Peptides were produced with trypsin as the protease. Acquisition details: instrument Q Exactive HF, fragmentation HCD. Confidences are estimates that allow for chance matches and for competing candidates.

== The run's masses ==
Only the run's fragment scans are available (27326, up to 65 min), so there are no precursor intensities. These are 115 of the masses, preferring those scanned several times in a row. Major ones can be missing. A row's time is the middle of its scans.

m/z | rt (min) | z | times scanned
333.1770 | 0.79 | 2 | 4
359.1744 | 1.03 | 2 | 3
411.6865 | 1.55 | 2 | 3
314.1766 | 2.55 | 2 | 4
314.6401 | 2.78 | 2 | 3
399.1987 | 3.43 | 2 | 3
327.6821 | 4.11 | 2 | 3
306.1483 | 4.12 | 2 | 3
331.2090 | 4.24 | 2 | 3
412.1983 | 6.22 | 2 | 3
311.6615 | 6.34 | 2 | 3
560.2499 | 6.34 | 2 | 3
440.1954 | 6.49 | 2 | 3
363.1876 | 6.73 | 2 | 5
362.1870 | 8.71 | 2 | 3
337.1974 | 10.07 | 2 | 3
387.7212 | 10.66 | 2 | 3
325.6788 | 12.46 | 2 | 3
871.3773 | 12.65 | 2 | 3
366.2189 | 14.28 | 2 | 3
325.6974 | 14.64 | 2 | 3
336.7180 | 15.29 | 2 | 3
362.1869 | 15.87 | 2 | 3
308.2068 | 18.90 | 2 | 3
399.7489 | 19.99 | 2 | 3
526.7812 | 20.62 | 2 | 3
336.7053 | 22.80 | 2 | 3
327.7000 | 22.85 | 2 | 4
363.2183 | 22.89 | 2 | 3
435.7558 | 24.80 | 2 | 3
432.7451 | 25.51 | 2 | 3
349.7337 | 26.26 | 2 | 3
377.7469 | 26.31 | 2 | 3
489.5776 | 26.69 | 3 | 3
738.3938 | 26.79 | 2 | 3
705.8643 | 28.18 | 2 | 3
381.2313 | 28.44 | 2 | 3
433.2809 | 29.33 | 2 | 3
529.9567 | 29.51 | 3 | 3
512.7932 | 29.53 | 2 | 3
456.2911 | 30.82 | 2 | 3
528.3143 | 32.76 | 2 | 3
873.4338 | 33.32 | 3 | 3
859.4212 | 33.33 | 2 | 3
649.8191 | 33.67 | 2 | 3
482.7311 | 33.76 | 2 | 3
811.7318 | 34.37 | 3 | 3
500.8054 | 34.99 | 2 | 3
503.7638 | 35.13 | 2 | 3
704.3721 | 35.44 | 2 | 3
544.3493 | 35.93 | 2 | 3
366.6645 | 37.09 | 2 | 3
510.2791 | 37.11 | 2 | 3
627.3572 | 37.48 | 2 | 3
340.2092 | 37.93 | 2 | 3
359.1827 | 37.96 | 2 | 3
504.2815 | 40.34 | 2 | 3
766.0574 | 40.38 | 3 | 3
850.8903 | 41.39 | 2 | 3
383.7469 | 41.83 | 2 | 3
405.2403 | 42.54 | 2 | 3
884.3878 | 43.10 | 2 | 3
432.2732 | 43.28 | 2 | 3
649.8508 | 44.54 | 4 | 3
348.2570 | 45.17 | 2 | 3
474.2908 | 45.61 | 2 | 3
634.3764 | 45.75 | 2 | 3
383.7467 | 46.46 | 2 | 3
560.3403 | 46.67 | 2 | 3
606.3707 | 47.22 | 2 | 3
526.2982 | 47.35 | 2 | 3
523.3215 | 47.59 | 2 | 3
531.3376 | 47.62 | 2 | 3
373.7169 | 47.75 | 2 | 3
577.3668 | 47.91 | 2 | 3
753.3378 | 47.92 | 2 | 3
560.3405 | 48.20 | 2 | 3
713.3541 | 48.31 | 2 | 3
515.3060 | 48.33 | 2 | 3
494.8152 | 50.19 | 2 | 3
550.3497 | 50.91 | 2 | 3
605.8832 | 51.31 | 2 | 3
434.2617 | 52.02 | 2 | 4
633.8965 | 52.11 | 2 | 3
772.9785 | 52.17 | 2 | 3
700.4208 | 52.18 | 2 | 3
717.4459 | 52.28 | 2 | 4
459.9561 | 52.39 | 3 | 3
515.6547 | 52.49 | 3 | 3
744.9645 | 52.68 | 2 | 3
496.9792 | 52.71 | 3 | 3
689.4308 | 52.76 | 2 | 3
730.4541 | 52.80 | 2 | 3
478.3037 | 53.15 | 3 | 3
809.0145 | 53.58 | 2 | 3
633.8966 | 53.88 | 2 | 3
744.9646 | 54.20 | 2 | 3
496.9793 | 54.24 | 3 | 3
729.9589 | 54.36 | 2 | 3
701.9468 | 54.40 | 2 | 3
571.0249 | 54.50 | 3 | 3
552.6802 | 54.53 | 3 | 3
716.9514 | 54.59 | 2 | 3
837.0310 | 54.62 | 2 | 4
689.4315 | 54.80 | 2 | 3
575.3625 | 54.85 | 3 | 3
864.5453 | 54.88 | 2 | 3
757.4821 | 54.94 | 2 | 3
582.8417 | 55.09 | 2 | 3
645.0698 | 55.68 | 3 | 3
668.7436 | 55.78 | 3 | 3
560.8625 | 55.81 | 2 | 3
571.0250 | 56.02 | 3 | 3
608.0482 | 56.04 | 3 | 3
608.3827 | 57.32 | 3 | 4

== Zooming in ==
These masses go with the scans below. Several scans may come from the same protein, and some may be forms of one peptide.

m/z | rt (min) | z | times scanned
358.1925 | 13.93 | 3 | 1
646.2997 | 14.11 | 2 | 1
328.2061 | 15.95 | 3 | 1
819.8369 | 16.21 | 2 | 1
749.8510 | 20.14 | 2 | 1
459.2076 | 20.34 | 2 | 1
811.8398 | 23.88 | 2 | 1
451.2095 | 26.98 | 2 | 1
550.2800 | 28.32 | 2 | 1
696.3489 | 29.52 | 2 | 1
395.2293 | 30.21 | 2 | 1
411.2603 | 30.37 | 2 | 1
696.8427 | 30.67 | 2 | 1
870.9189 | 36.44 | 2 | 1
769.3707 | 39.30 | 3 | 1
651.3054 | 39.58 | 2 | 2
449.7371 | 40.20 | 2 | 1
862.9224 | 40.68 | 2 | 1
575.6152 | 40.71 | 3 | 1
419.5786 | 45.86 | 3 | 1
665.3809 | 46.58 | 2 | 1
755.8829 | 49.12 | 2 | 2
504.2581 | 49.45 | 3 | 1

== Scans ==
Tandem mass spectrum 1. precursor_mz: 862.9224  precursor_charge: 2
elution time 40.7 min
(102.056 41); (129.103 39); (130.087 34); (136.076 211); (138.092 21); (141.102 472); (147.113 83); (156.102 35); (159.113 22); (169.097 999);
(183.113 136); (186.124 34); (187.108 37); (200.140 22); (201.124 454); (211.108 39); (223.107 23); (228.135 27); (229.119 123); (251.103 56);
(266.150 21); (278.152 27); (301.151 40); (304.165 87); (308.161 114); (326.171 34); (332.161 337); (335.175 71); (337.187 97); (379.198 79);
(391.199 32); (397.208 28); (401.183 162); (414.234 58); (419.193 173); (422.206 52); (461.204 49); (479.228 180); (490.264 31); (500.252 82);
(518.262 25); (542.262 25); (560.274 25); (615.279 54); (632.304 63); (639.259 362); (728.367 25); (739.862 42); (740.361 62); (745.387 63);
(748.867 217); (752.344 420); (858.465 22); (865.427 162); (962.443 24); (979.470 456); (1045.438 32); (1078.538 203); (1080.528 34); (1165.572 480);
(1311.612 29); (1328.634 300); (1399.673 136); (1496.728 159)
Proposed sequence: EVPAYSVNIIC[+57.0215]GSGMK [99%]
Ions assigned: {"a1+": 102.056, "y1-H2O+": 129.103, "y1-NH3+": 130.087, "Imm-Y": 136.076, "int. PA-CO": 141.102, "y1+": 147.113, "int. SV-CO": 159.113, "int. PA": 169.097, "int. SV": 187.108, "int. NI-CO": 200.140, "a2+": 201.124, "b2-H2O+": 211.108, "int. YS-CO": 223.107, "int. NI": 228.135, "b2+": 229.119, "int. YS": 251.103, "y2+": 278.152, "int. SVN": 301.151, "b3-H2O+": 308.161, "b3+": 326.171, "int. PAY": 332.161, "y3+": 335.175, "b4-H2O+": 379.198, "b4+": 397.208, "int. SVNI": 414.234, "int. PAYS": 419.193, "y4+": 422.206, "y5+": 479.228, "int. PAYSV": 518.262, "b5-H2O+": 542.262, "b5+": 560.274, "int. PAYSVN": 632.304, "y6+": 639.259, "b7-H2O+": 728.367, "y14-H2O++": 739.862, "y14-H2O++ M+1": 740.361, "y14++": 748.867, "y7+": 752.344, "y8+": 865.427, "y9-NH3+": 962.443, "y9+": 979.470, "y10+": 1078.538, "y11+": 1165.572, "y12-NH3+": 1311.612, "y12+": 1328.634, "y13+": 1399.673, "y14+": 1496.728}

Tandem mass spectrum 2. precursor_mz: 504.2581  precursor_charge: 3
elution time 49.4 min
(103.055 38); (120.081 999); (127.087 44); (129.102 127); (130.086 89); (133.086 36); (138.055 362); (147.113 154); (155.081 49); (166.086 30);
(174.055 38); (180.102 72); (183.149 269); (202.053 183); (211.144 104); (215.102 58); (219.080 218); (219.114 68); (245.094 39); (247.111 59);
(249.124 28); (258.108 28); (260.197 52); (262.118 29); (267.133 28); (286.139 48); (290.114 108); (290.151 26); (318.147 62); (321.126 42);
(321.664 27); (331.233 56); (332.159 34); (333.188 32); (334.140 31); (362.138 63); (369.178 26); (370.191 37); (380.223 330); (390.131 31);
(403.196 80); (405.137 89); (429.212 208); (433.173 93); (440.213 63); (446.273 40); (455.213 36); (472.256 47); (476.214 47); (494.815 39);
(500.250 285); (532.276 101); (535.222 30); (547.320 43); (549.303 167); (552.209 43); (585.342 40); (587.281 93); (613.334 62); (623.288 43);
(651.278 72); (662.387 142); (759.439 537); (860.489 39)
Proposed sequence: AM[+15.9949]VDAFTPIW[+31.9898]ALK [90%]
Ions assigned: {"Imm-F": 120.081, "y1-H2O+": 129.102, "y1-NH3+": 130.086, "y1+": 147.113, "b2-CH4SO+": 155.081, "int. PI-CO": 183.149, "int. PI": 211.144, "int. VD": 215.102, "b2+": 219.080, "int. AF": 219.114, "int. M[+15.9949]V": 247.111, "int. FT": 249.124, "y2+": 260.197, "int. W[+31.9898]A-CO": 262.118, "int. VDA": 286.139, "int. W[+31.9898]A": 290.114, "a3+": 290.151, "b3+": 318.147, "y3+": 331.233, "int. IW[+31.9898]": 332.159, "int. DAF": 334.140, "int. M[+15.9949]VD": 362.138, "b4-CH4SO+": 369.178, "y6++": 380.223, "int. IW[+31.9898]A": 403.196, "int. PIW[+31.9898]": 429.212, "b4+": 433.173, "b5-CH4SO+": 440.213, "int. PIW[+31.9898]A": 500.250, "y4-NH3+": 532.276, "y4+": 549.303, "b6-CH4SO+": 587.281, "int. PIW[+31.9898]AL": 613.334, "a6+": 623.288, "b6+": 651.278, "y5+": 662.387, "y6+": 759.439, "y7+": 860.489}

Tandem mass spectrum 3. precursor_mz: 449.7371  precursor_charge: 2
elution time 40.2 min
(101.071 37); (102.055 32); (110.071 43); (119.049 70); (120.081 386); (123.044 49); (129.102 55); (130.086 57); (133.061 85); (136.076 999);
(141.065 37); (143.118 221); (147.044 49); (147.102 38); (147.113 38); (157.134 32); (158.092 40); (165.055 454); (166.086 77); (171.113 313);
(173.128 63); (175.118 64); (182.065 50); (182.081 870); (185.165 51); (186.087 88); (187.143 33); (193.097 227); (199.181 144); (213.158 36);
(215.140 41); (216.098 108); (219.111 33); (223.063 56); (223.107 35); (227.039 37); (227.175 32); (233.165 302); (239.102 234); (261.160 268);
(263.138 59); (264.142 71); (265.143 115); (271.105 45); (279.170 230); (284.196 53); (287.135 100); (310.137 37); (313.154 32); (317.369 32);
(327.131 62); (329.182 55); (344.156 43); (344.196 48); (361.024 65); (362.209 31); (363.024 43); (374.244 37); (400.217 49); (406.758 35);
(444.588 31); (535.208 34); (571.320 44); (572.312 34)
Proposed sequence: IFITNAGY [95%]
Ions assigned: {"Imm-F": 120.081, "Imm-Y": 136.076, "int. NA-CO": 158.092, "y1+": 182.081, "int. NA": 186.087, "int. IT-CO": 187.143, "int. IT": 215.140, "int. TN": 216.098, "a2+": 233.165, "y2+": 239.102, "b2+": 261.160, "int. TNA": 287.135, "y3+": 310.137, "int. ITN": 329.182, "int. TNAG": 344.156, "int. FIT-H2O": 344.196, "int. FIT": 362.209, "b3+": 374.244, "int. ITNA": 400.217, "b5-H2O+": 571.320, "b5-NH3+": 572.312}

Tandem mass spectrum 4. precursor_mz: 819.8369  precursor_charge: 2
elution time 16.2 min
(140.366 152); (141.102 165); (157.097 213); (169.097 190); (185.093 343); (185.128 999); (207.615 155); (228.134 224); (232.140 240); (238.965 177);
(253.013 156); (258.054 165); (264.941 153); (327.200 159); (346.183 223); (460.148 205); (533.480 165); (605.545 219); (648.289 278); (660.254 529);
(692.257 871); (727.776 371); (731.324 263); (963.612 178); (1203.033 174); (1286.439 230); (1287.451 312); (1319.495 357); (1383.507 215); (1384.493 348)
Proposed sequence: IAAPSC[+57.0215]DEM[+15.9949]GNMNGR [90%]
Ions assigned: {"int. AP-CO": 141.102, "int. PS-CO": 157.097, "int. AP": 169.097, "int. PS": 185.093, "b2+": 185.128, "y2+": 232.140, "y3+": 346.183, "int. PSC[+57.0215]D": 460.148, "y6+": 648.289, "y12-CH4SO++": 660.254, "y12++": 692.257, "y13++": 727.776, "y7-CH4SO+": 731.324, "y12+": 1383.507}

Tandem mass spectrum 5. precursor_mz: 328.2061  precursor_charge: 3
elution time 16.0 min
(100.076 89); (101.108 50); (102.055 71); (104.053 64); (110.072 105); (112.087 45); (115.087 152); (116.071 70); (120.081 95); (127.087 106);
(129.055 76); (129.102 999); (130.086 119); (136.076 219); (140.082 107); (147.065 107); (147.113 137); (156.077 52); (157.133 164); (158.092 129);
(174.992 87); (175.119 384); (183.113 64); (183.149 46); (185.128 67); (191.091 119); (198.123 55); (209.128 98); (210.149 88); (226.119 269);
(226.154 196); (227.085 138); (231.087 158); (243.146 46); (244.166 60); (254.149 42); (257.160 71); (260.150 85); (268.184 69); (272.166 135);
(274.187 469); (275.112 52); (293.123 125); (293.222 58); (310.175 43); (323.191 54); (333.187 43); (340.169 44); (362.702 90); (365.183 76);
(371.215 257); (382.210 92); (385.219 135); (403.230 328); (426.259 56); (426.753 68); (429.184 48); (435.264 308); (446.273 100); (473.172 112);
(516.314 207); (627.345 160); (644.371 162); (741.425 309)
Proposed sequence: IKPQIEVR [99%]
Ions assigned: {"Imm-K": 101.108, "Imm-E": 102.055, "Imm-R-NH3": 112.087, "y1-NH3+": 158.092, "y1+": 175.119, "y2-NH3+": 257.160, "y2+": 274.187, "y6-NH3++": 362.702, "y6++": 371.215, "y3-H2O+": 385.219, "y3+": 403.230, "y7-H2O++": 426.259, "y7-NH3++": 426.753, "y7++": 435.264, "y4+": 516.314, "y5-NH3+": 627.345, "y5+": 644.371, "y6+": 741.425}

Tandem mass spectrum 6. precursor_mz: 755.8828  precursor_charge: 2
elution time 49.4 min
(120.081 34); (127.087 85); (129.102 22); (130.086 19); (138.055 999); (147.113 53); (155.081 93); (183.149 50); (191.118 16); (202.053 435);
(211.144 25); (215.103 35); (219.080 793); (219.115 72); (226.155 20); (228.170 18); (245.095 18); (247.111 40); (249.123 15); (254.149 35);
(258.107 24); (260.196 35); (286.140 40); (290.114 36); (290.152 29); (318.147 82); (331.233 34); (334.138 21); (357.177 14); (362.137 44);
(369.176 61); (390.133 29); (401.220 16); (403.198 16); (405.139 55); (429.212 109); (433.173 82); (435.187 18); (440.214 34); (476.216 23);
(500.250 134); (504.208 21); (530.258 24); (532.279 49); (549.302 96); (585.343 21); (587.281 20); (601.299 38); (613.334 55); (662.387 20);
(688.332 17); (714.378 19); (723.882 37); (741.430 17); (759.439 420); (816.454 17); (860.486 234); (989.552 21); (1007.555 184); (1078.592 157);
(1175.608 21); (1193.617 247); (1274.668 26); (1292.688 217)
Same neutral mass as scan 2, at another charge and at about the same time. The peaks in common include that scan's b4+, y1+, y2+, y3+, y4+, y5+, y6+ and y7+.
Proposed sequence: AM[+15.9949]VDAFTPIW[+31.9898]ALK [90%]
Ions assigned: {"Imm-F": 120.081, "y1-H2O+": 129.102, "y1-NH3+": 130.086, "y1+": 147.113, "b2-CH4SO+": 155.081, "int. PI-CO": 183.149, "int. PI": 211.144, "int. VD": 215.103, "b2+": 219.080, "int. M[+15.9949]V-CO": 219.115, "int. M[+15.9949]V": 247.111, "int. FT": 249.123, "b3-CH4SO+": 254.149, "y2+": 260.196, "int. VDA": 286.140, "int. W[+31.9898]A": 290.114, "a3+": 290.152, "b3+": 318.147, "y3+": 331.233, "int. DAF": 334.138, "int. M[+15.9949]VD": 362.137, "b4-CH4SO+": 369.176, "int. IW[+31.9898]A": 403.198, "int. PIW[+31.9898]": 429.212, "b4+": 433.173, "int. DAFT": 435.187, "b5-CH4SO+": 440.214, "a5+": 476.216, "int. PIW[+31.9898]A": 500.250, "b5+": 504.208, "int. TPIW[+31.9898]": 530.258, "y4-NH3+": 532.279, "y4+": 549.302, "b6-CH4SO+": 587.281, "int. PIW[+31.9898]AL": 613.334, "y5+": 662.387, "b7-CH4SO+": 688.332, "parent-CH4SO++": 723.882, "y6+": 759.439, "y7+": 860.486, "y8-H2O+": 989.552, "y8+": 1007.555, "y9+": 1078.592, "y10-H2O+": 1175.608, "y10+": 1193.617, "y11-H2O+": 1274.668, "y11+": 1292.688}

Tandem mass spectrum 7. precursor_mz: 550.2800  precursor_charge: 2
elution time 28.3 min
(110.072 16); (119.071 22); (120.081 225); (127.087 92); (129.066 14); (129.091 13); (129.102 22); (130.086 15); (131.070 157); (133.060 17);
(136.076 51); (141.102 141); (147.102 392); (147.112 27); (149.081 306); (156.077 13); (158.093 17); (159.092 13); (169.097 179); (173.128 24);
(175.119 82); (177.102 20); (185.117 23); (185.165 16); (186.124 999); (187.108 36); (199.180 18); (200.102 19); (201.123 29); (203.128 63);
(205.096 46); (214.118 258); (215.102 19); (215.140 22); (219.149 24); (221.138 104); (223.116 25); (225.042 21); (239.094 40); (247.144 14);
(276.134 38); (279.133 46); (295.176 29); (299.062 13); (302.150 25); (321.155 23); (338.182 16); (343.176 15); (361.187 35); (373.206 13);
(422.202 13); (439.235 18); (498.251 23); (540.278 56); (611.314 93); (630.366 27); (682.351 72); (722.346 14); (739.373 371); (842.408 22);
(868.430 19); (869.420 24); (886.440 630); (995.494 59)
Proposed sequence: NVFGAATTYR [99%]
Ions assigned: {"Imm-F": 120.081, "int. GA": 129.066, "Imm-Y": 136.076, "y1-NH3+": 158.093, "y1+": 175.119, "int. FG-CO": 177.102, "a2+": 186.124, "int. GAA": 200.102, "int. FG": 205.096, "b2+": 214.118, "int. VF-CO": 219.149, "int. VF": 247.144, "int. FGA": 276.134, "y2-NH3+": 321.155, "y2+": 338.182, "b3-H2O+": 343.176, "b3+": 361.187, "y3-NH3+": 422.202, "y4+": 540.278, "y5+": 611.314, "y6+": 682.351, "y7-NH3+": 722.346, "y7+": 739.373, "y8-H2O+": 868.430, "y8-NH3+": 869.420, "y8+": 886.440}

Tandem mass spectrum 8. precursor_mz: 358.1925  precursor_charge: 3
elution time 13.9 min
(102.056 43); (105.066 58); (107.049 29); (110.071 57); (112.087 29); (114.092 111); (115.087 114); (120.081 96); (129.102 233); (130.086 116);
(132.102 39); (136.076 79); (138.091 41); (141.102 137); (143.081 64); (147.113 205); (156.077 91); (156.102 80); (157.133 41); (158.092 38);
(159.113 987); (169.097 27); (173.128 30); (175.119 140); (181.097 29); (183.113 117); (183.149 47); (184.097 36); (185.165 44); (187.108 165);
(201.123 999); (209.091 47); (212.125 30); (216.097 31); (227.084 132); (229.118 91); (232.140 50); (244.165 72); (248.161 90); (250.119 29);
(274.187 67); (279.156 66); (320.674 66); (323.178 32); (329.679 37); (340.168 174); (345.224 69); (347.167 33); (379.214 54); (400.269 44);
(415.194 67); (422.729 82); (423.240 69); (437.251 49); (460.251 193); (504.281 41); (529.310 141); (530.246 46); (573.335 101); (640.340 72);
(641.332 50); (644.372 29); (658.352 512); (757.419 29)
Proposed sequence: DLSVEERPK [99%]
Ions assigned: {"Imm-E": 102.056, "Imm-R-NH3": 112.087, "y1-H2O+": 129.102, "y1-NH3+": 130.086, "y1+": 147.113, "a2+": 201.123, "b2+": 229.118, "y2+": 244.165, "y5-H2O++": 320.674, "y5++": 329.679, "y6++": 379.214, "y3+": 400.269, "int. EER": 415.194, "y7++": 422.729, "y4+": 529.310, "y5-H2O+": 640.340, "y5+": 658.352, "y6+": 757.419}

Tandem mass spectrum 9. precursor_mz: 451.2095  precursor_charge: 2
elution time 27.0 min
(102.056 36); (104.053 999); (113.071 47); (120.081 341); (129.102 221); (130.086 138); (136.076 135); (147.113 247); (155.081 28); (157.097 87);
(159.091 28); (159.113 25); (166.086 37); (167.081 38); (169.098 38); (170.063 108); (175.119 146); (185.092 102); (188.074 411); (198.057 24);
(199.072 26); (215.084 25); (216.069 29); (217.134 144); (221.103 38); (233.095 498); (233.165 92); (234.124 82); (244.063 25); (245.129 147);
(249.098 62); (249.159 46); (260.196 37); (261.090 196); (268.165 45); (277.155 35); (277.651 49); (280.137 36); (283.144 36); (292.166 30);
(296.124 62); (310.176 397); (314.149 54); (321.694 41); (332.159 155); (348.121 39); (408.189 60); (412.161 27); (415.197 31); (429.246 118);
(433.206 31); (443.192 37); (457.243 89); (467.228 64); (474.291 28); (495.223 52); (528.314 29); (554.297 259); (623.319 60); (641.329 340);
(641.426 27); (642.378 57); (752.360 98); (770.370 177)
Proposed sequence: MESPFYK [99%]
Ions assigned: {"Imm-E": 102.056, "Imm-M": 104.053, "Imm-F": 120.081, "y1-H2O+": 129.102, "y1-NH3+": 130.086, "Imm-Y": 136.076, "y1+": 147.113, "int. SP-CO": 157.097, "int. SP-H2O": 167.081, "int. SP": 185.092, "int. PF-CO": 217.134, "a2+": 233.095, "int. PF": 245.129, "b2+": 261.090, "y4++": 277.651, "y2-H2O+": 292.166, "y2+": 310.176, "int. SPF-H2O": 314.149, "int. SPF": 332.159, "b3+": 348.121, "int. PFY": 408.189, "y3+": 457.243, "int. SPFY": 495.223, "y4+": 554.297, "y5-H2O+": 623.319, "y5+": 641.329, "y6-H2O+": 752.360, "y6+": 770.370}

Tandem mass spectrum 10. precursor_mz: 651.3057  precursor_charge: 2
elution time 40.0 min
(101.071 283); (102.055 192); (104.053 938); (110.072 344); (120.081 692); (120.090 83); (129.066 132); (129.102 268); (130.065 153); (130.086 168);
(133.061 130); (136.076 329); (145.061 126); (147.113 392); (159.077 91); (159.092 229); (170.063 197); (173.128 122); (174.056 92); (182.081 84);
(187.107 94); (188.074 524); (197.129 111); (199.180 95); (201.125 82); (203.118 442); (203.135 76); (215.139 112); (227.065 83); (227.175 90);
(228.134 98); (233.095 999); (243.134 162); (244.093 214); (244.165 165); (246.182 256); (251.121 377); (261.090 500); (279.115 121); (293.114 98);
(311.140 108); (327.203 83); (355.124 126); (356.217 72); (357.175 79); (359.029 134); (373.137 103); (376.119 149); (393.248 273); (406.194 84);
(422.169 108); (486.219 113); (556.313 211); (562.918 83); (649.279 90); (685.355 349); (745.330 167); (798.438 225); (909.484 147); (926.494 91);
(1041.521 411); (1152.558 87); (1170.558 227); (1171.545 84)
Proposed sequence: MEDQIEYFVK [99%]
Ions assigned: {"Imm-Q": 101.071, "Imm-E": 102.055, "Imm-M": 104.053, "Imm-F": 120.081, "y1-H2O+": 129.102, "y1-NH3+": 130.086, "Imm-Y": 136.076, "y1+": 147.113, "int. IE-CO": 215.139, "a2+": 233.095, "int. IE": 243.134, "int. DQ": 244.093, "y2+": 246.182, "b2+": 261.090, "int. EY": 293.114, "int. YF": 311.140, "int. EDQ-H2O": 355.124, "int. DQI": 357.175, "int. EDQ": 373.137, "b3+": 376.119, "y3+": 393.248, "int. IEY": 406.194, "int. EDQI": 486.219, "y4+": 556.313, "y5+": 685.355, "y6+": 798.438, "y7-NH3+": 909.484, "y7+": 926.494, "y8+": 1041.521, "y9-H2O+": 1152.558, "y9+": 1170.558}

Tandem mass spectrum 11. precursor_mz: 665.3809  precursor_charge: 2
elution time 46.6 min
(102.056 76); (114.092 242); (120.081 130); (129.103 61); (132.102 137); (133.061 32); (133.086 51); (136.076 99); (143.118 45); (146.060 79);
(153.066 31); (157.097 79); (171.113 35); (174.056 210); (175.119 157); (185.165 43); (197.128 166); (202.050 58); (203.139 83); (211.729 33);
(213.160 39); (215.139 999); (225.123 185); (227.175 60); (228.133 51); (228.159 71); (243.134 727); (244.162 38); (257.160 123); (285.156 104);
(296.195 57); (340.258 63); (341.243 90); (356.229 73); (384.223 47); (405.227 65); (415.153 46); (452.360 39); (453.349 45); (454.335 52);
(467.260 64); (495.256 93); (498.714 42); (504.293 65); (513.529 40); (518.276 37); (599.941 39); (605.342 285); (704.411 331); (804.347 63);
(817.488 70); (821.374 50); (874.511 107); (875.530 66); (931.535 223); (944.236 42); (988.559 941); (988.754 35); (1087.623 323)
Proposed sequence: ELVGGGLVTVMVR [99%]
Ions assigned: {"a1+": 102.056, "int. VG-CO": 129.103, "int. GL-CO": 143.118, "int. VG": 157.097, "int. GL": 171.113, "y1+": 175.119, "int. LV-CO": 185.165, "int. LV": 213.160, "a2+": 215.139, "b2-H2O+": 225.123, "int. GGL": 228.133, "b2+": 243.134, "y2-NH3+": 257.160, "int. GGGL": 285.156, "y3+": 405.227, "b6-H2O+": 495.256, "y4+": 504.293, "y5+": 605.342, "y6+": 704.411, "y7+": 817.488, "y8+": 874.511, "y9+": 931.535, "y10+": 988.559, "y11+": 1087.623}

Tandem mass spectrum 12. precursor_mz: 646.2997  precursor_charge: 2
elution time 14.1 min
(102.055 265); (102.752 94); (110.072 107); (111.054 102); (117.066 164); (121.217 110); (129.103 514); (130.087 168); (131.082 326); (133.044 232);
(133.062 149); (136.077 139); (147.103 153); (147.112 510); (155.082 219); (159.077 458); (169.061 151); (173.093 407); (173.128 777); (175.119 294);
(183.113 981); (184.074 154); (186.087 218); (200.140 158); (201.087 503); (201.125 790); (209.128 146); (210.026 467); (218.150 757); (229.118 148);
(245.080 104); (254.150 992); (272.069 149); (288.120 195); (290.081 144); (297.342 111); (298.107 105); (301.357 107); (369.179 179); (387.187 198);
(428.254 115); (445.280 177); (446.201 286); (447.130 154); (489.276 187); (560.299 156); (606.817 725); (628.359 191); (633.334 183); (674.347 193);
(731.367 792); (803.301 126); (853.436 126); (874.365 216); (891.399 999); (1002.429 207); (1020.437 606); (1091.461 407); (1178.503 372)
Proposed sequence: LSAEC[+57.0215]GNDNIAK [99%]
Ions assigned: {"Imm-E": 102.055, "y1-H2O+": 129.103, "y1-NH3+": 130.087, "int. SA-CO": 131.082, "Imm-C(cam)": 133.044, "y1+": 147.112, "int. SA": 159.077, "int. AE-CO": 173.093, "a2+": 173.128, "b2-H2O+": 183.113, "y2-H2O+": 200.140, "int. AE": 201.087, "b2+": 201.125, "y2+": 218.150, "b3-H2O+": 254.150, "int. EC[+57.0215]-H2O": 272.069, "int. SAE": 288.120, "int. EC[+57.0215]": 290.081, "y4-NH3+": 428.254, "y4+": 445.280, "y8++": 446.201, "int. C[+57.0215]GND": 447.130, "y5+": 560.299, "y6+": 674.347, "y7+": 731.367, "y8-NH3+": 874.365, "y8+": 891.399, "y9-H2O+": 1002.429, "y9+": 1020.437, "y10+": 1091.461, "y11+": 1178.503}

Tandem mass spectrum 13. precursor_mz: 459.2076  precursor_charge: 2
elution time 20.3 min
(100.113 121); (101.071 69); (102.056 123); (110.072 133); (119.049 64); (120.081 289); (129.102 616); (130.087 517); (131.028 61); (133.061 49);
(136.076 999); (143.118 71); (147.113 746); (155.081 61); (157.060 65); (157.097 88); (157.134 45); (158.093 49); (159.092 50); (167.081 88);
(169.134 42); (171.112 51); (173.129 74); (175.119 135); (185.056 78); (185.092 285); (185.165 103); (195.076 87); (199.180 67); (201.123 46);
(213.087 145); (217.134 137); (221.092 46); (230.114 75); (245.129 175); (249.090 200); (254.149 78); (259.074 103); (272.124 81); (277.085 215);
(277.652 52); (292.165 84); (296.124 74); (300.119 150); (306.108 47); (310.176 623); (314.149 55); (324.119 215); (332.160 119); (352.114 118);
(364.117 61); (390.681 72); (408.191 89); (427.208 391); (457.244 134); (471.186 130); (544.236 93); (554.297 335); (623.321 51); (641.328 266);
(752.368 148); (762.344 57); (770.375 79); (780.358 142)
Against scan 9, the neutral mass is about 16.00 Da heavier. Shared peaks include that scan's y1+, y2+, y3+, y4+, y4++, y5+ and y6+. Moved by the same mass: scan 9's b2+ to 277.085, b3+ to 364.117.
Proposed sequence: M[+15.9949]ESPFYK [99%]
Ions assigned: {"Imm-E": 102.056, "Imm-F": 120.081, "y1-H2O+": 129.102, "y1-NH3+": 130.087, "Imm-Y": 136.076, "y1+": 147.113, "int. SP-CO": 157.097, "int. SP-H2O": 167.081, "int. SP": 185.092, "b2-CH4SO+": 213.087, "int. PF-CO": 217.134, "int. PF": 245.129, "a2+": 249.090, "b2-H2O+": 259.074, "b2+": 277.085, "y4++": 277.652, "y2-H2O+": 292.165, "b3-CH4SO+": 300.119, "y2+": 310.176, "int. SPF-H2O": 314.149, "int. SPF": 332.160, "b3+": 364.117, "int. PFY": 408.191, "parent-CH4SO++": 427.208, "y3+": 457.244, "b5-CH4SO+": 544.236, "y4+": 554.297, "y5-H2O+": 623.321, "y5+": 641.328, "y6-H2O+": 752.368, "y6+": 770.375}

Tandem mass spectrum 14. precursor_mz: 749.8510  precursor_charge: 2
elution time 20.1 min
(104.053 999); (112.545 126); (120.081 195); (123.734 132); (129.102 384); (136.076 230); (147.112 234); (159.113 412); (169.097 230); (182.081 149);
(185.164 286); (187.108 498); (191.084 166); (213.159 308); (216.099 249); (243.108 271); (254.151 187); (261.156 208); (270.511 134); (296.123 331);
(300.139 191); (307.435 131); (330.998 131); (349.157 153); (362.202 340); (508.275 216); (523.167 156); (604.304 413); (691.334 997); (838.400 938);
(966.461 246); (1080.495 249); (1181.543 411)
Proposed sequence: VSMTNQFSGGQTNK [99%]
Ions assigned: {"Imm-M": 104.053, "Imm-F": 120.081, "y1-H2O+": 129.102, "y1+": 147.112, "a2+": 159.113, "b2-H2O+": 169.097, "b2+": 187.108, "int. TN": 216.099, "int. NQ": 243.108, "y2+": 261.156, "b3-H2O+": 300.139, "y3+": 362.202, "y6+": 604.304, "y7+": 691.334, "y8+": 838.400, "y9+": 966.461, "y10+": 1080.495, "y11+": 1181.543}

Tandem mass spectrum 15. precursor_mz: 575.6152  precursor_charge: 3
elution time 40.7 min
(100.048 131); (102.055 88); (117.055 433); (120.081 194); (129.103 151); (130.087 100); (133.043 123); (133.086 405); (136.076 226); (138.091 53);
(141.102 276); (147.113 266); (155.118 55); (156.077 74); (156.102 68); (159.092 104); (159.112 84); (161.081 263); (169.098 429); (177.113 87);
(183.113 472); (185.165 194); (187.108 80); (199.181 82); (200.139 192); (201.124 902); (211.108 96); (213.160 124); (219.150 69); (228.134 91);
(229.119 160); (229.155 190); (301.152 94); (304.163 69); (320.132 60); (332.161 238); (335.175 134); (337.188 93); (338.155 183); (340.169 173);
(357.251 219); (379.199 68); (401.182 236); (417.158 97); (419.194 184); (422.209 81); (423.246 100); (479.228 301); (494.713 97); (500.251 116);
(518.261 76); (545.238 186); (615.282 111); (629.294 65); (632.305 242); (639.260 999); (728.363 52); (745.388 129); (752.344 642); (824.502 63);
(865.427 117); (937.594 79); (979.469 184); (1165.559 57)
The same neutral mass as scan 1, at another charge and at about the same time. Recurring here: that scan's y1+, y3+, y4+, y5+, y6+, y7+, y8+ and y9+.
Proposed sequence: EVPAYSVNIIC[+57.0215]GSGMK [99%]
Ions assigned: {"a1+": 102.055, "y1-H2O+": 129.103, "y1-NH3+": 130.087, "Imm-C(cam)": 133.043, "Imm-Y": 136.076, "y1+": 147.113, "a2+": 201.124, "b2-H2O+": 211.108, "b2+": 229.119, "int. SVN": 301.152, "y6++": 320.132, "int. PAY": 332.161, "y3+": 335.175, "b4-H2O+": 379.199, "int. PAYS": 419.194, "y4+": 422.209, "y5+": 479.228, "int. PAYSV": 518.261, "b6-H2O+": 629.294, "int. PAYSVN": 632.305, "y6+": 639.260, "b7-H2O+": 728.363, "y7+": 752.344, "y8+": 865.427, "y9+": 979.469}

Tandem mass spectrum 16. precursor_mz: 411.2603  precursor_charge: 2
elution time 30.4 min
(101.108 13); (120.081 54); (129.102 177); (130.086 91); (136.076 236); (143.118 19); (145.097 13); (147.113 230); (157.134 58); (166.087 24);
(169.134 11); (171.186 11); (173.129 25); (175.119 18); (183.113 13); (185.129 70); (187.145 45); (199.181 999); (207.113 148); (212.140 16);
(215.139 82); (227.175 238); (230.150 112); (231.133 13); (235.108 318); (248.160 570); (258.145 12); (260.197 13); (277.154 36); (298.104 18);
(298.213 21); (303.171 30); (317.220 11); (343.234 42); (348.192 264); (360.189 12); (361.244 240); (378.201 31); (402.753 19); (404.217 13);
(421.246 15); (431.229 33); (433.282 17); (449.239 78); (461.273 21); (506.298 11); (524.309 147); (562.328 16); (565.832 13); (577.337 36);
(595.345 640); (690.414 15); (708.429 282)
Proposed sequence: LLAYLTK [98%]
Ions assigned: {"Imm-K": 101.108, "y1-H2O+": 129.102, "y1-NH3+": 130.086, "Imm-Y": 136.076, "y1+": 147.113, "int. LA-CO": 157.134, "int. LA": 185.129, "int. LT-CO": 187.145, "a2+": 199.181, "int. AY-CO": 207.113, "int. LT": 215.139, "b2+": 227.175, "y2-H2O+": 230.150, "y2-NH3+": 231.133, "int. AY": 235.108, "y2+": 248.160, "int. YL": 277.154, "b3+": 298.213, "y3-H2O+": 343.234, "int. LAY": 348.192, "y3+": 361.244, "int. YLT": 378.201, "a4+": 433.282, "int. AYLT": 449.239, "b4+": 461.273, "y4-H2O+": 506.298, "y4+": 524.309, "y5-H2O+": 577.337, "y5+": 595.345, "y6-H2O+": 690.414, "y6+": 708.429}

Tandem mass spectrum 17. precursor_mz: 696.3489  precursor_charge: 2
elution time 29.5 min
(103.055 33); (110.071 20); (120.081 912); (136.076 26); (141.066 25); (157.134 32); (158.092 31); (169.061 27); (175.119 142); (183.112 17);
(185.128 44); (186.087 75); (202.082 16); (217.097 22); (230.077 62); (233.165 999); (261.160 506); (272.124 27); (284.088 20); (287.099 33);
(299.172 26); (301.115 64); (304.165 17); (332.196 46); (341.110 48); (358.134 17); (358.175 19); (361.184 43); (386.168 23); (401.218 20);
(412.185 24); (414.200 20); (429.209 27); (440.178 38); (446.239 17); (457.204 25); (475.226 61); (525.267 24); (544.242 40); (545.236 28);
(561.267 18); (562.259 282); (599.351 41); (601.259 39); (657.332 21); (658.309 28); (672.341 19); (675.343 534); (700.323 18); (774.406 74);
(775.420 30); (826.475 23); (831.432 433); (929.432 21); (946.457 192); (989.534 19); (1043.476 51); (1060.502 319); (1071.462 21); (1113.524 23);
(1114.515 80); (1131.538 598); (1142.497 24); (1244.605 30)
Proposed sequence: FLANDGVLSNGER [99%]
Ions assigned: {"Imm-F": 120.081, "int. LA-CO": 157.134, "y1-NH3+": 158.092, "y1+": 175.119, "int. LA": 185.128, "int. AN": 186.087, "int. SN": 202.082, "int. ND": 230.077, "a2+": 233.165, "b2+": 261.160, "int. DGV": 272.124, "int. NDG": 287.099, "int. LAN": 299.172, "int. AND": 301.115, "y2+": 304.165, "b3+": 332.196, "int. ANDG": 358.134, "y3+": 361.184, "int. NDGV": 386.168, "int. LAND": 414.200, "b4-NH3+": 429.209, "b4+": 446.239, "y4+": 475.226, "b5-NH3+": 544.242, "y5-NH3+": 545.236, "b5+": 561.267, "y5+": 562.259, "b6-NH3+": 601.259, "y6-H2O+": 657.332, "y6-NH3+": 658.309, "y6+": 675.343, "b7-NH3+": 700.323, "y7+": 774.406, "y8+": 831.432, "y9-NH3+": 929.432, "y9+": 946.457, "y10-NH3+": 1043.476, "y10+": 1060.502, "y11-H2O+": 1113.524, "y11-NH3+": 1114.515, "y11+": 1131.538}

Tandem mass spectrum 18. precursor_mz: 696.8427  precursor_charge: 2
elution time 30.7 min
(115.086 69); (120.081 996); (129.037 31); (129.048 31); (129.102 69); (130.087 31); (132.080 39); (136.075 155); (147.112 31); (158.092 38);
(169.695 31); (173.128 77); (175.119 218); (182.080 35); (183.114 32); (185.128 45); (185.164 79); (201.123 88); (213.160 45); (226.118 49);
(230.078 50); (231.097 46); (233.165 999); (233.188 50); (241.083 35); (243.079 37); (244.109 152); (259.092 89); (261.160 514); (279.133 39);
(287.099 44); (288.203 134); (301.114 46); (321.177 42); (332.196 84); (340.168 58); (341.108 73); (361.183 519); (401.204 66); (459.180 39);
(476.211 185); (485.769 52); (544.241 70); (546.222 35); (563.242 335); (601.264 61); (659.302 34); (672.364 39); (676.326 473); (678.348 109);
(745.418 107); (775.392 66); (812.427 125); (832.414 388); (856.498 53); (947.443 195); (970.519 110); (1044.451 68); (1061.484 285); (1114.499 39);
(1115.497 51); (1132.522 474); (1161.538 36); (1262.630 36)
Compared with scan 17, this peptide measures about 0.99 Da heavier. Recurring here: scan 17's b2+, b3+, y1+ and y3+. Moved by the same mass: scan 17's y4+ to 476.211, y5+ to 563.242, y6+ to 676.326, y7+ to 775.392, y8+ to 832.414.
Proposed sequence: FLANDGVLSN[+0.9840]GER [99%]
Ions assigned: {"Imm-F": 120.081, "y1-NH3+": 158.092, "int. LS-CO": 173.128, "y1+": 175.119, "int. LS-H2O": 183.114, "int. LA": 185.128, "int. VL-CO": 185.164, "int. LS": 201.123, "int. VL": 213.160, "int. ND": 230.078, "a2+": 233.165, "b2+": 261.160, "int. NDG": 287.099, "int. AND": 301.114, "b3+": 332.196, "y3+": 361.183, "y4-NH3+": 459.180, "y4+": 476.211, "b5-NH3+": 544.241, "y5+": 563.242, "b6-NH3+": 601.264, "y6-NH3+": 659.302, "y6+": 676.326, "y7+": 775.392, "b8-H2O+": 812.427, "y8+": 832.414, "y9+": 947.443, "y10-NH3+": 1044.451, "y10+": 1061.484, "y11-NH3+": 1115.497, "y11+": 1132.522}

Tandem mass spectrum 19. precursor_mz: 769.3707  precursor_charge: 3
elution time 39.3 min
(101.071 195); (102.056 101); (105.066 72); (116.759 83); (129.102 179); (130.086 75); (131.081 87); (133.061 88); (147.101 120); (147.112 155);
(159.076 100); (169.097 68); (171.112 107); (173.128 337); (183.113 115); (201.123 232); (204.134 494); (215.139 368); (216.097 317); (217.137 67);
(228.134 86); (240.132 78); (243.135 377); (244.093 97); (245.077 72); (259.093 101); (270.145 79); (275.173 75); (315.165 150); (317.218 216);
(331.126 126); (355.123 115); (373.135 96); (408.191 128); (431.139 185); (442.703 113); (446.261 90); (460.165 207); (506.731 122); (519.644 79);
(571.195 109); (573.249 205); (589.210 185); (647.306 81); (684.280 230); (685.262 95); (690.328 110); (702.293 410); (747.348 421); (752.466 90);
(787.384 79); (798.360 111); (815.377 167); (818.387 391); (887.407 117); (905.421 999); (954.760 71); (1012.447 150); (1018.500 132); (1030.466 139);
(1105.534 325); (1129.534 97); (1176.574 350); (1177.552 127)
Proposed sequence: IESNEEISQVASISAGDEEIGK selected as M+1 [99%]
Ions assigned: {"Imm-Q": 101.071, "Imm-E": 102.056, "y1-H2O+": 129.102, "y1-NH3+": 130.086, "int. AS-CO": 131.081, "y1+": 147.112, "int. AS": 159.076, "int. VA": 171.112, "int. IS-CO": 173.128, "int. IS-H2O": 183.113, "int. IS": 201.123, "y2+": 204.134, "a2+": 215.139, "int. SQ": 216.097, "int. QV": 228.134, "b2+": 243.135, "int. NE": 244.093, "int. DE": 245.077, "int. EE": 259.093, "int. SQV": 315.165, "y3+": 317.218, "int. ESN": 331.126, "int. NEE-H2O": 355.123, "int. NEE": 373.135, "int. GDEE": 431.139, "y4+": 446.261, "int. ESNE": 460.165, "b5+": 573.249, "b6-H2O+": 684.280, "b6-NH3+": 685.262, "y6+": 690.328, "b6+": 702.293, "y7+": 747.348, "a7+": 787.384, "b7+": 815.377, "y8+": 818.387, "y9-H2O+": 887.407, "y9+": 905.421, "b9-H2O+": 1012.447, "y10+": 1018.500, "b9+": 1030.466, "y11+": 1105.534, "b10+": 1129.534, "y12+": 1176.574}

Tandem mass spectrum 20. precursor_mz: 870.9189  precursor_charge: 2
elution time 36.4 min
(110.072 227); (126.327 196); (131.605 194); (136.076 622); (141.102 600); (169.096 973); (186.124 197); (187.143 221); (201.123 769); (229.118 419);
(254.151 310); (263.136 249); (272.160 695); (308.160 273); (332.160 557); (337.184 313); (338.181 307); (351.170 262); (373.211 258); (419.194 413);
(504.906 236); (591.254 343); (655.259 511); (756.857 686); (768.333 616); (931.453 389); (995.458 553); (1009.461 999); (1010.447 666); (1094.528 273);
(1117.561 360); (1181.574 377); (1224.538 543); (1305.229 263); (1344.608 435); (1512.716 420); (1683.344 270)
Relative to scan 1, the neutral mass is about 15.99 Da heavier. Recurring here: that scan's b2+. Shifted by that mass: that scan's y3+ to 351.170, y6+ to 655.259, y7+ to 768.333, y9+ to 995.458, y10+ to 1094.528.
Proposed sequence: EVPAYSVNIIC[+57.0215]GSGM[+15.9949]K [99%]
Ions assigned: {"Imm-Y": 136.076, "a2+": 201.123, "b2+": 229.118, "b3-H2O+": 308.160, "int. PAY": 332.160, "y3+": 351.170, "int. PAYS": 419.194, "y6-CH4SO+": 591.254, "y6+": 655.259, "y14++": 756.857, "y7+": 768.333, "y9+": 995.458, "y10+": 1094.528, "y11-CH4SO+": 1117.561, "y11+": 1181.574, "y12+": 1344.608, "y14+": 1512.716}

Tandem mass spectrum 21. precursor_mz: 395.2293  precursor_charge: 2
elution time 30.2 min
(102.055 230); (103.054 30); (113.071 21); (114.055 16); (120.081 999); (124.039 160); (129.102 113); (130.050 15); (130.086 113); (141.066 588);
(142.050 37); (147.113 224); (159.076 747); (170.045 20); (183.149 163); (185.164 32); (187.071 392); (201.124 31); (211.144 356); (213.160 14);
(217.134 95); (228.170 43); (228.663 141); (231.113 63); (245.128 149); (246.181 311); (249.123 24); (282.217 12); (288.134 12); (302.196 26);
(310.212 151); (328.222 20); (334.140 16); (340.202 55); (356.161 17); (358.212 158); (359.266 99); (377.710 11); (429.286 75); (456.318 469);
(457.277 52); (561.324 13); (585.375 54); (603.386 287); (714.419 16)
Proposed sequence: GEFPLVK [99%]
Ions assigned: {"Imm-E": 102.055, "Imm-F": 120.081, "y1-H2O+": 129.102, "y1-NH3+": 130.086, "y1+": 147.113, "a2+": 159.076, "int. PL-CO": 183.149, "int. LV-CO": 185.164, "b2+": 187.071, "int. PL": 211.144, "int. LV": 213.160, "int. FP-CO": 217.134, "y2-H2O+": 228.170, "y4++": 228.663, "int. FP": 245.128, "y2+": 246.181, "y5++": 302.196, "int. PLV": 310.212, "b3+": 334.140, "int. FPL": 358.212, "y3+": 359.266, "y4+": 456.318, "int. FPLV": 457.277, "y5+": 603.386, "y6-H2O+": 714.419}

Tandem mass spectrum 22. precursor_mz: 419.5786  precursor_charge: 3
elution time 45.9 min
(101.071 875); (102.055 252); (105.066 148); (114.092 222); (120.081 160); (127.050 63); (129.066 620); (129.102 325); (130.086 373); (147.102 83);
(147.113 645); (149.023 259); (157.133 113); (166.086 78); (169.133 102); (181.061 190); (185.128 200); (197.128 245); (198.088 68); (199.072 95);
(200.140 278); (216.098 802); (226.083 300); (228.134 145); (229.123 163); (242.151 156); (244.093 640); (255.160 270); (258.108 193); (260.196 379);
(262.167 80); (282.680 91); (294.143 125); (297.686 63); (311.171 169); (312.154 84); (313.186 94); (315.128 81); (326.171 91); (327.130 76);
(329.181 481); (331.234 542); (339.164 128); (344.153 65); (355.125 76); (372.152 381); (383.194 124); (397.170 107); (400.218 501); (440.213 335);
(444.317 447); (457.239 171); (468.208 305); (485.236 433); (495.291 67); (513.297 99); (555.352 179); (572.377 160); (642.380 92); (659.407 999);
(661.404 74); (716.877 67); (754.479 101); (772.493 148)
Proposed sequence: GAENILSQIAIK [99%]
Ions assigned: {"a2+": 101.071, "Imm-E": 102.055, "b2+": 129.066, "y1-H2O+": 129.102, "y1-NH3+": 130.086, "y1+": 147.113, "int. IA-CO": 157.133, "int. IA": 185.128, "int. SQ-H2O": 198.088, "int. NI-CO": 200.140, "int. SQ": 216.098, "int. EN-H2O": 226.083, "int. NI": 228.134, "int. QI": 242.151, "int. EN": 244.093, "b3+": 258.108, "y2+": 260.196, "int. LSQ-H2O": 311.171, "int. QIA": 313.186, "int. AEN": 315.128, "int. LSQ": 329.181, "y3+": 331.234, "a4+": 344.153, "b4-NH3+": 355.125, "b4+": 372.152, "int. SQIA": 400.218, "y4+": 444.317, "a5+": 457.239, "b5-NH3+": 468.208, "b5+": 485.236, "y5-NH3+": 555.352, "y5+": 572.377, "y6-NH3+": 642.380, "y6+": 659.407, "y7-H2O+": 754.479, "y7+": 772.493}

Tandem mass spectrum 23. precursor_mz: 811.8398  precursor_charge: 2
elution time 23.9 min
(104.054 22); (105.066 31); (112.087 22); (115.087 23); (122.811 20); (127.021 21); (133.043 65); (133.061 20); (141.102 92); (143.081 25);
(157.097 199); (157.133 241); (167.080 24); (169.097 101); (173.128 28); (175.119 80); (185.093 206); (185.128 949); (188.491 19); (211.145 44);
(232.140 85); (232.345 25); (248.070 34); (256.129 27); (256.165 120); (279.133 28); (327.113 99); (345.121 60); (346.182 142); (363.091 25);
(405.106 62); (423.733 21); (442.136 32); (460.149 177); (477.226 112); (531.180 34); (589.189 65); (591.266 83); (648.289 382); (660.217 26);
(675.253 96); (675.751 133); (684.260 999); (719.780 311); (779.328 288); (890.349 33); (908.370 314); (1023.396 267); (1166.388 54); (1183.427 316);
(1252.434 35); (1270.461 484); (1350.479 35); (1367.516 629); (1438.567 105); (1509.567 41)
Compared with scan 4, the neutral mass is about 15.99 Da lighter. Recurring here: that scan's b2+, y2+, y3+ and y6+. Moved by the same mass, divided by the ion's charge: that scan's y12+ to 1367.516, y12++ to 684.260, y13++ to 719.780.
Proposed sequence: IAAPSC[+57.0215]DEMGNMNGR [99%]
Ions assigned: {"Imm-M": 104.054, "Imm-R-NH3": 112.087, "int. AA-CO": 115.087, "Imm-C(cam)": 133.043, "int. AP-CO": 141.102, "int. AA": 143.081, "int. PS-CO": 157.097, "a2+": 157.133, "int. PS-H2O": 167.080, "int. AP": 169.097, "y1+": 175.119, "int. PS": 185.093, "b2+": 185.128, "y2+": 232.140, "int. SC[+57.0215]": 248.070, "int. APS": 256.129, "b3+": 256.165, "int. PSC[+57.0215]-H2O": 327.113, "int. PSC[+57.0215]": 345.121, "y3+": 346.182, "int. C[+57.0215]DE": 405.106, "int. PSC[+57.0215]D": 460.149, "y4+": 477.226, "int. PSC[+57.0215]DE": 589.189, "y5+": 591.266, "y6+": 648.289, "y12-H2O++": 675.253, "y12-NH3++": 675.751, "y12++": 684.260, "y13++": 719.780, "y7+": 779.328, "y8+": 908.370, "y9+": 1023.396, "y10+": 1183.427, "y11+": 1270.461, "y12-NH3+": 1350.479, "y12+": 1367.516}

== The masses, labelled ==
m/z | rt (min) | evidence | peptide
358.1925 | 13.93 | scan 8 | DLSVEERPK
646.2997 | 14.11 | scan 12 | LSAEC[+57.0215]GNDNIAK
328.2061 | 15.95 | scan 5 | IKPQIEVR
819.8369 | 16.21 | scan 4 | IAAPSC[+57.0215]DEM[+15.9949]GNMNGR
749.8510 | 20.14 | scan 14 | VSMTNQFSGGQTNK
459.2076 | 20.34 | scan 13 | M[+15.9949]ESPFYK
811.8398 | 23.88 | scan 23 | IAAPSC[+57.0215]DEMGNMNGR
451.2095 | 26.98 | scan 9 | MESPFYK
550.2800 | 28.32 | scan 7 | NVFGAATTYR
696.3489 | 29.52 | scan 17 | FLANDGVLSNGER
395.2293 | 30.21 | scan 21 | GEFPLVK
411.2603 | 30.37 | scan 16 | LLAYLTK
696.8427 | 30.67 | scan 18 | FLANDGVLSN[+0.9840]GER
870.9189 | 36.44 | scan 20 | EVPAYSVNIIC[+57.0215]GSGM[+15.9949]K
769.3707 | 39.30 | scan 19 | IESNEEISQVASISAGDEEIGK selected as M+1
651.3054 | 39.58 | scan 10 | MEDQIEYFVK
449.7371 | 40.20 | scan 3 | IFITNAGY
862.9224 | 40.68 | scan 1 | EVPAYSVNIIC[+57.0215]GSGMK
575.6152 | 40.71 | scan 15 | EVPAYSVNIIC[+57.0215]GSGMK
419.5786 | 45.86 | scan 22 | GAENILSQIAIK
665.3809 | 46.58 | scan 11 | ELVGGGLVTVMVR
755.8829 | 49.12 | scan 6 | AM[+15.9949]VDAFTPIW[+31.9898]ALK
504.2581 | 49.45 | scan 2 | AM[+15.9949]VDAFTPIW[+31.9898]ALK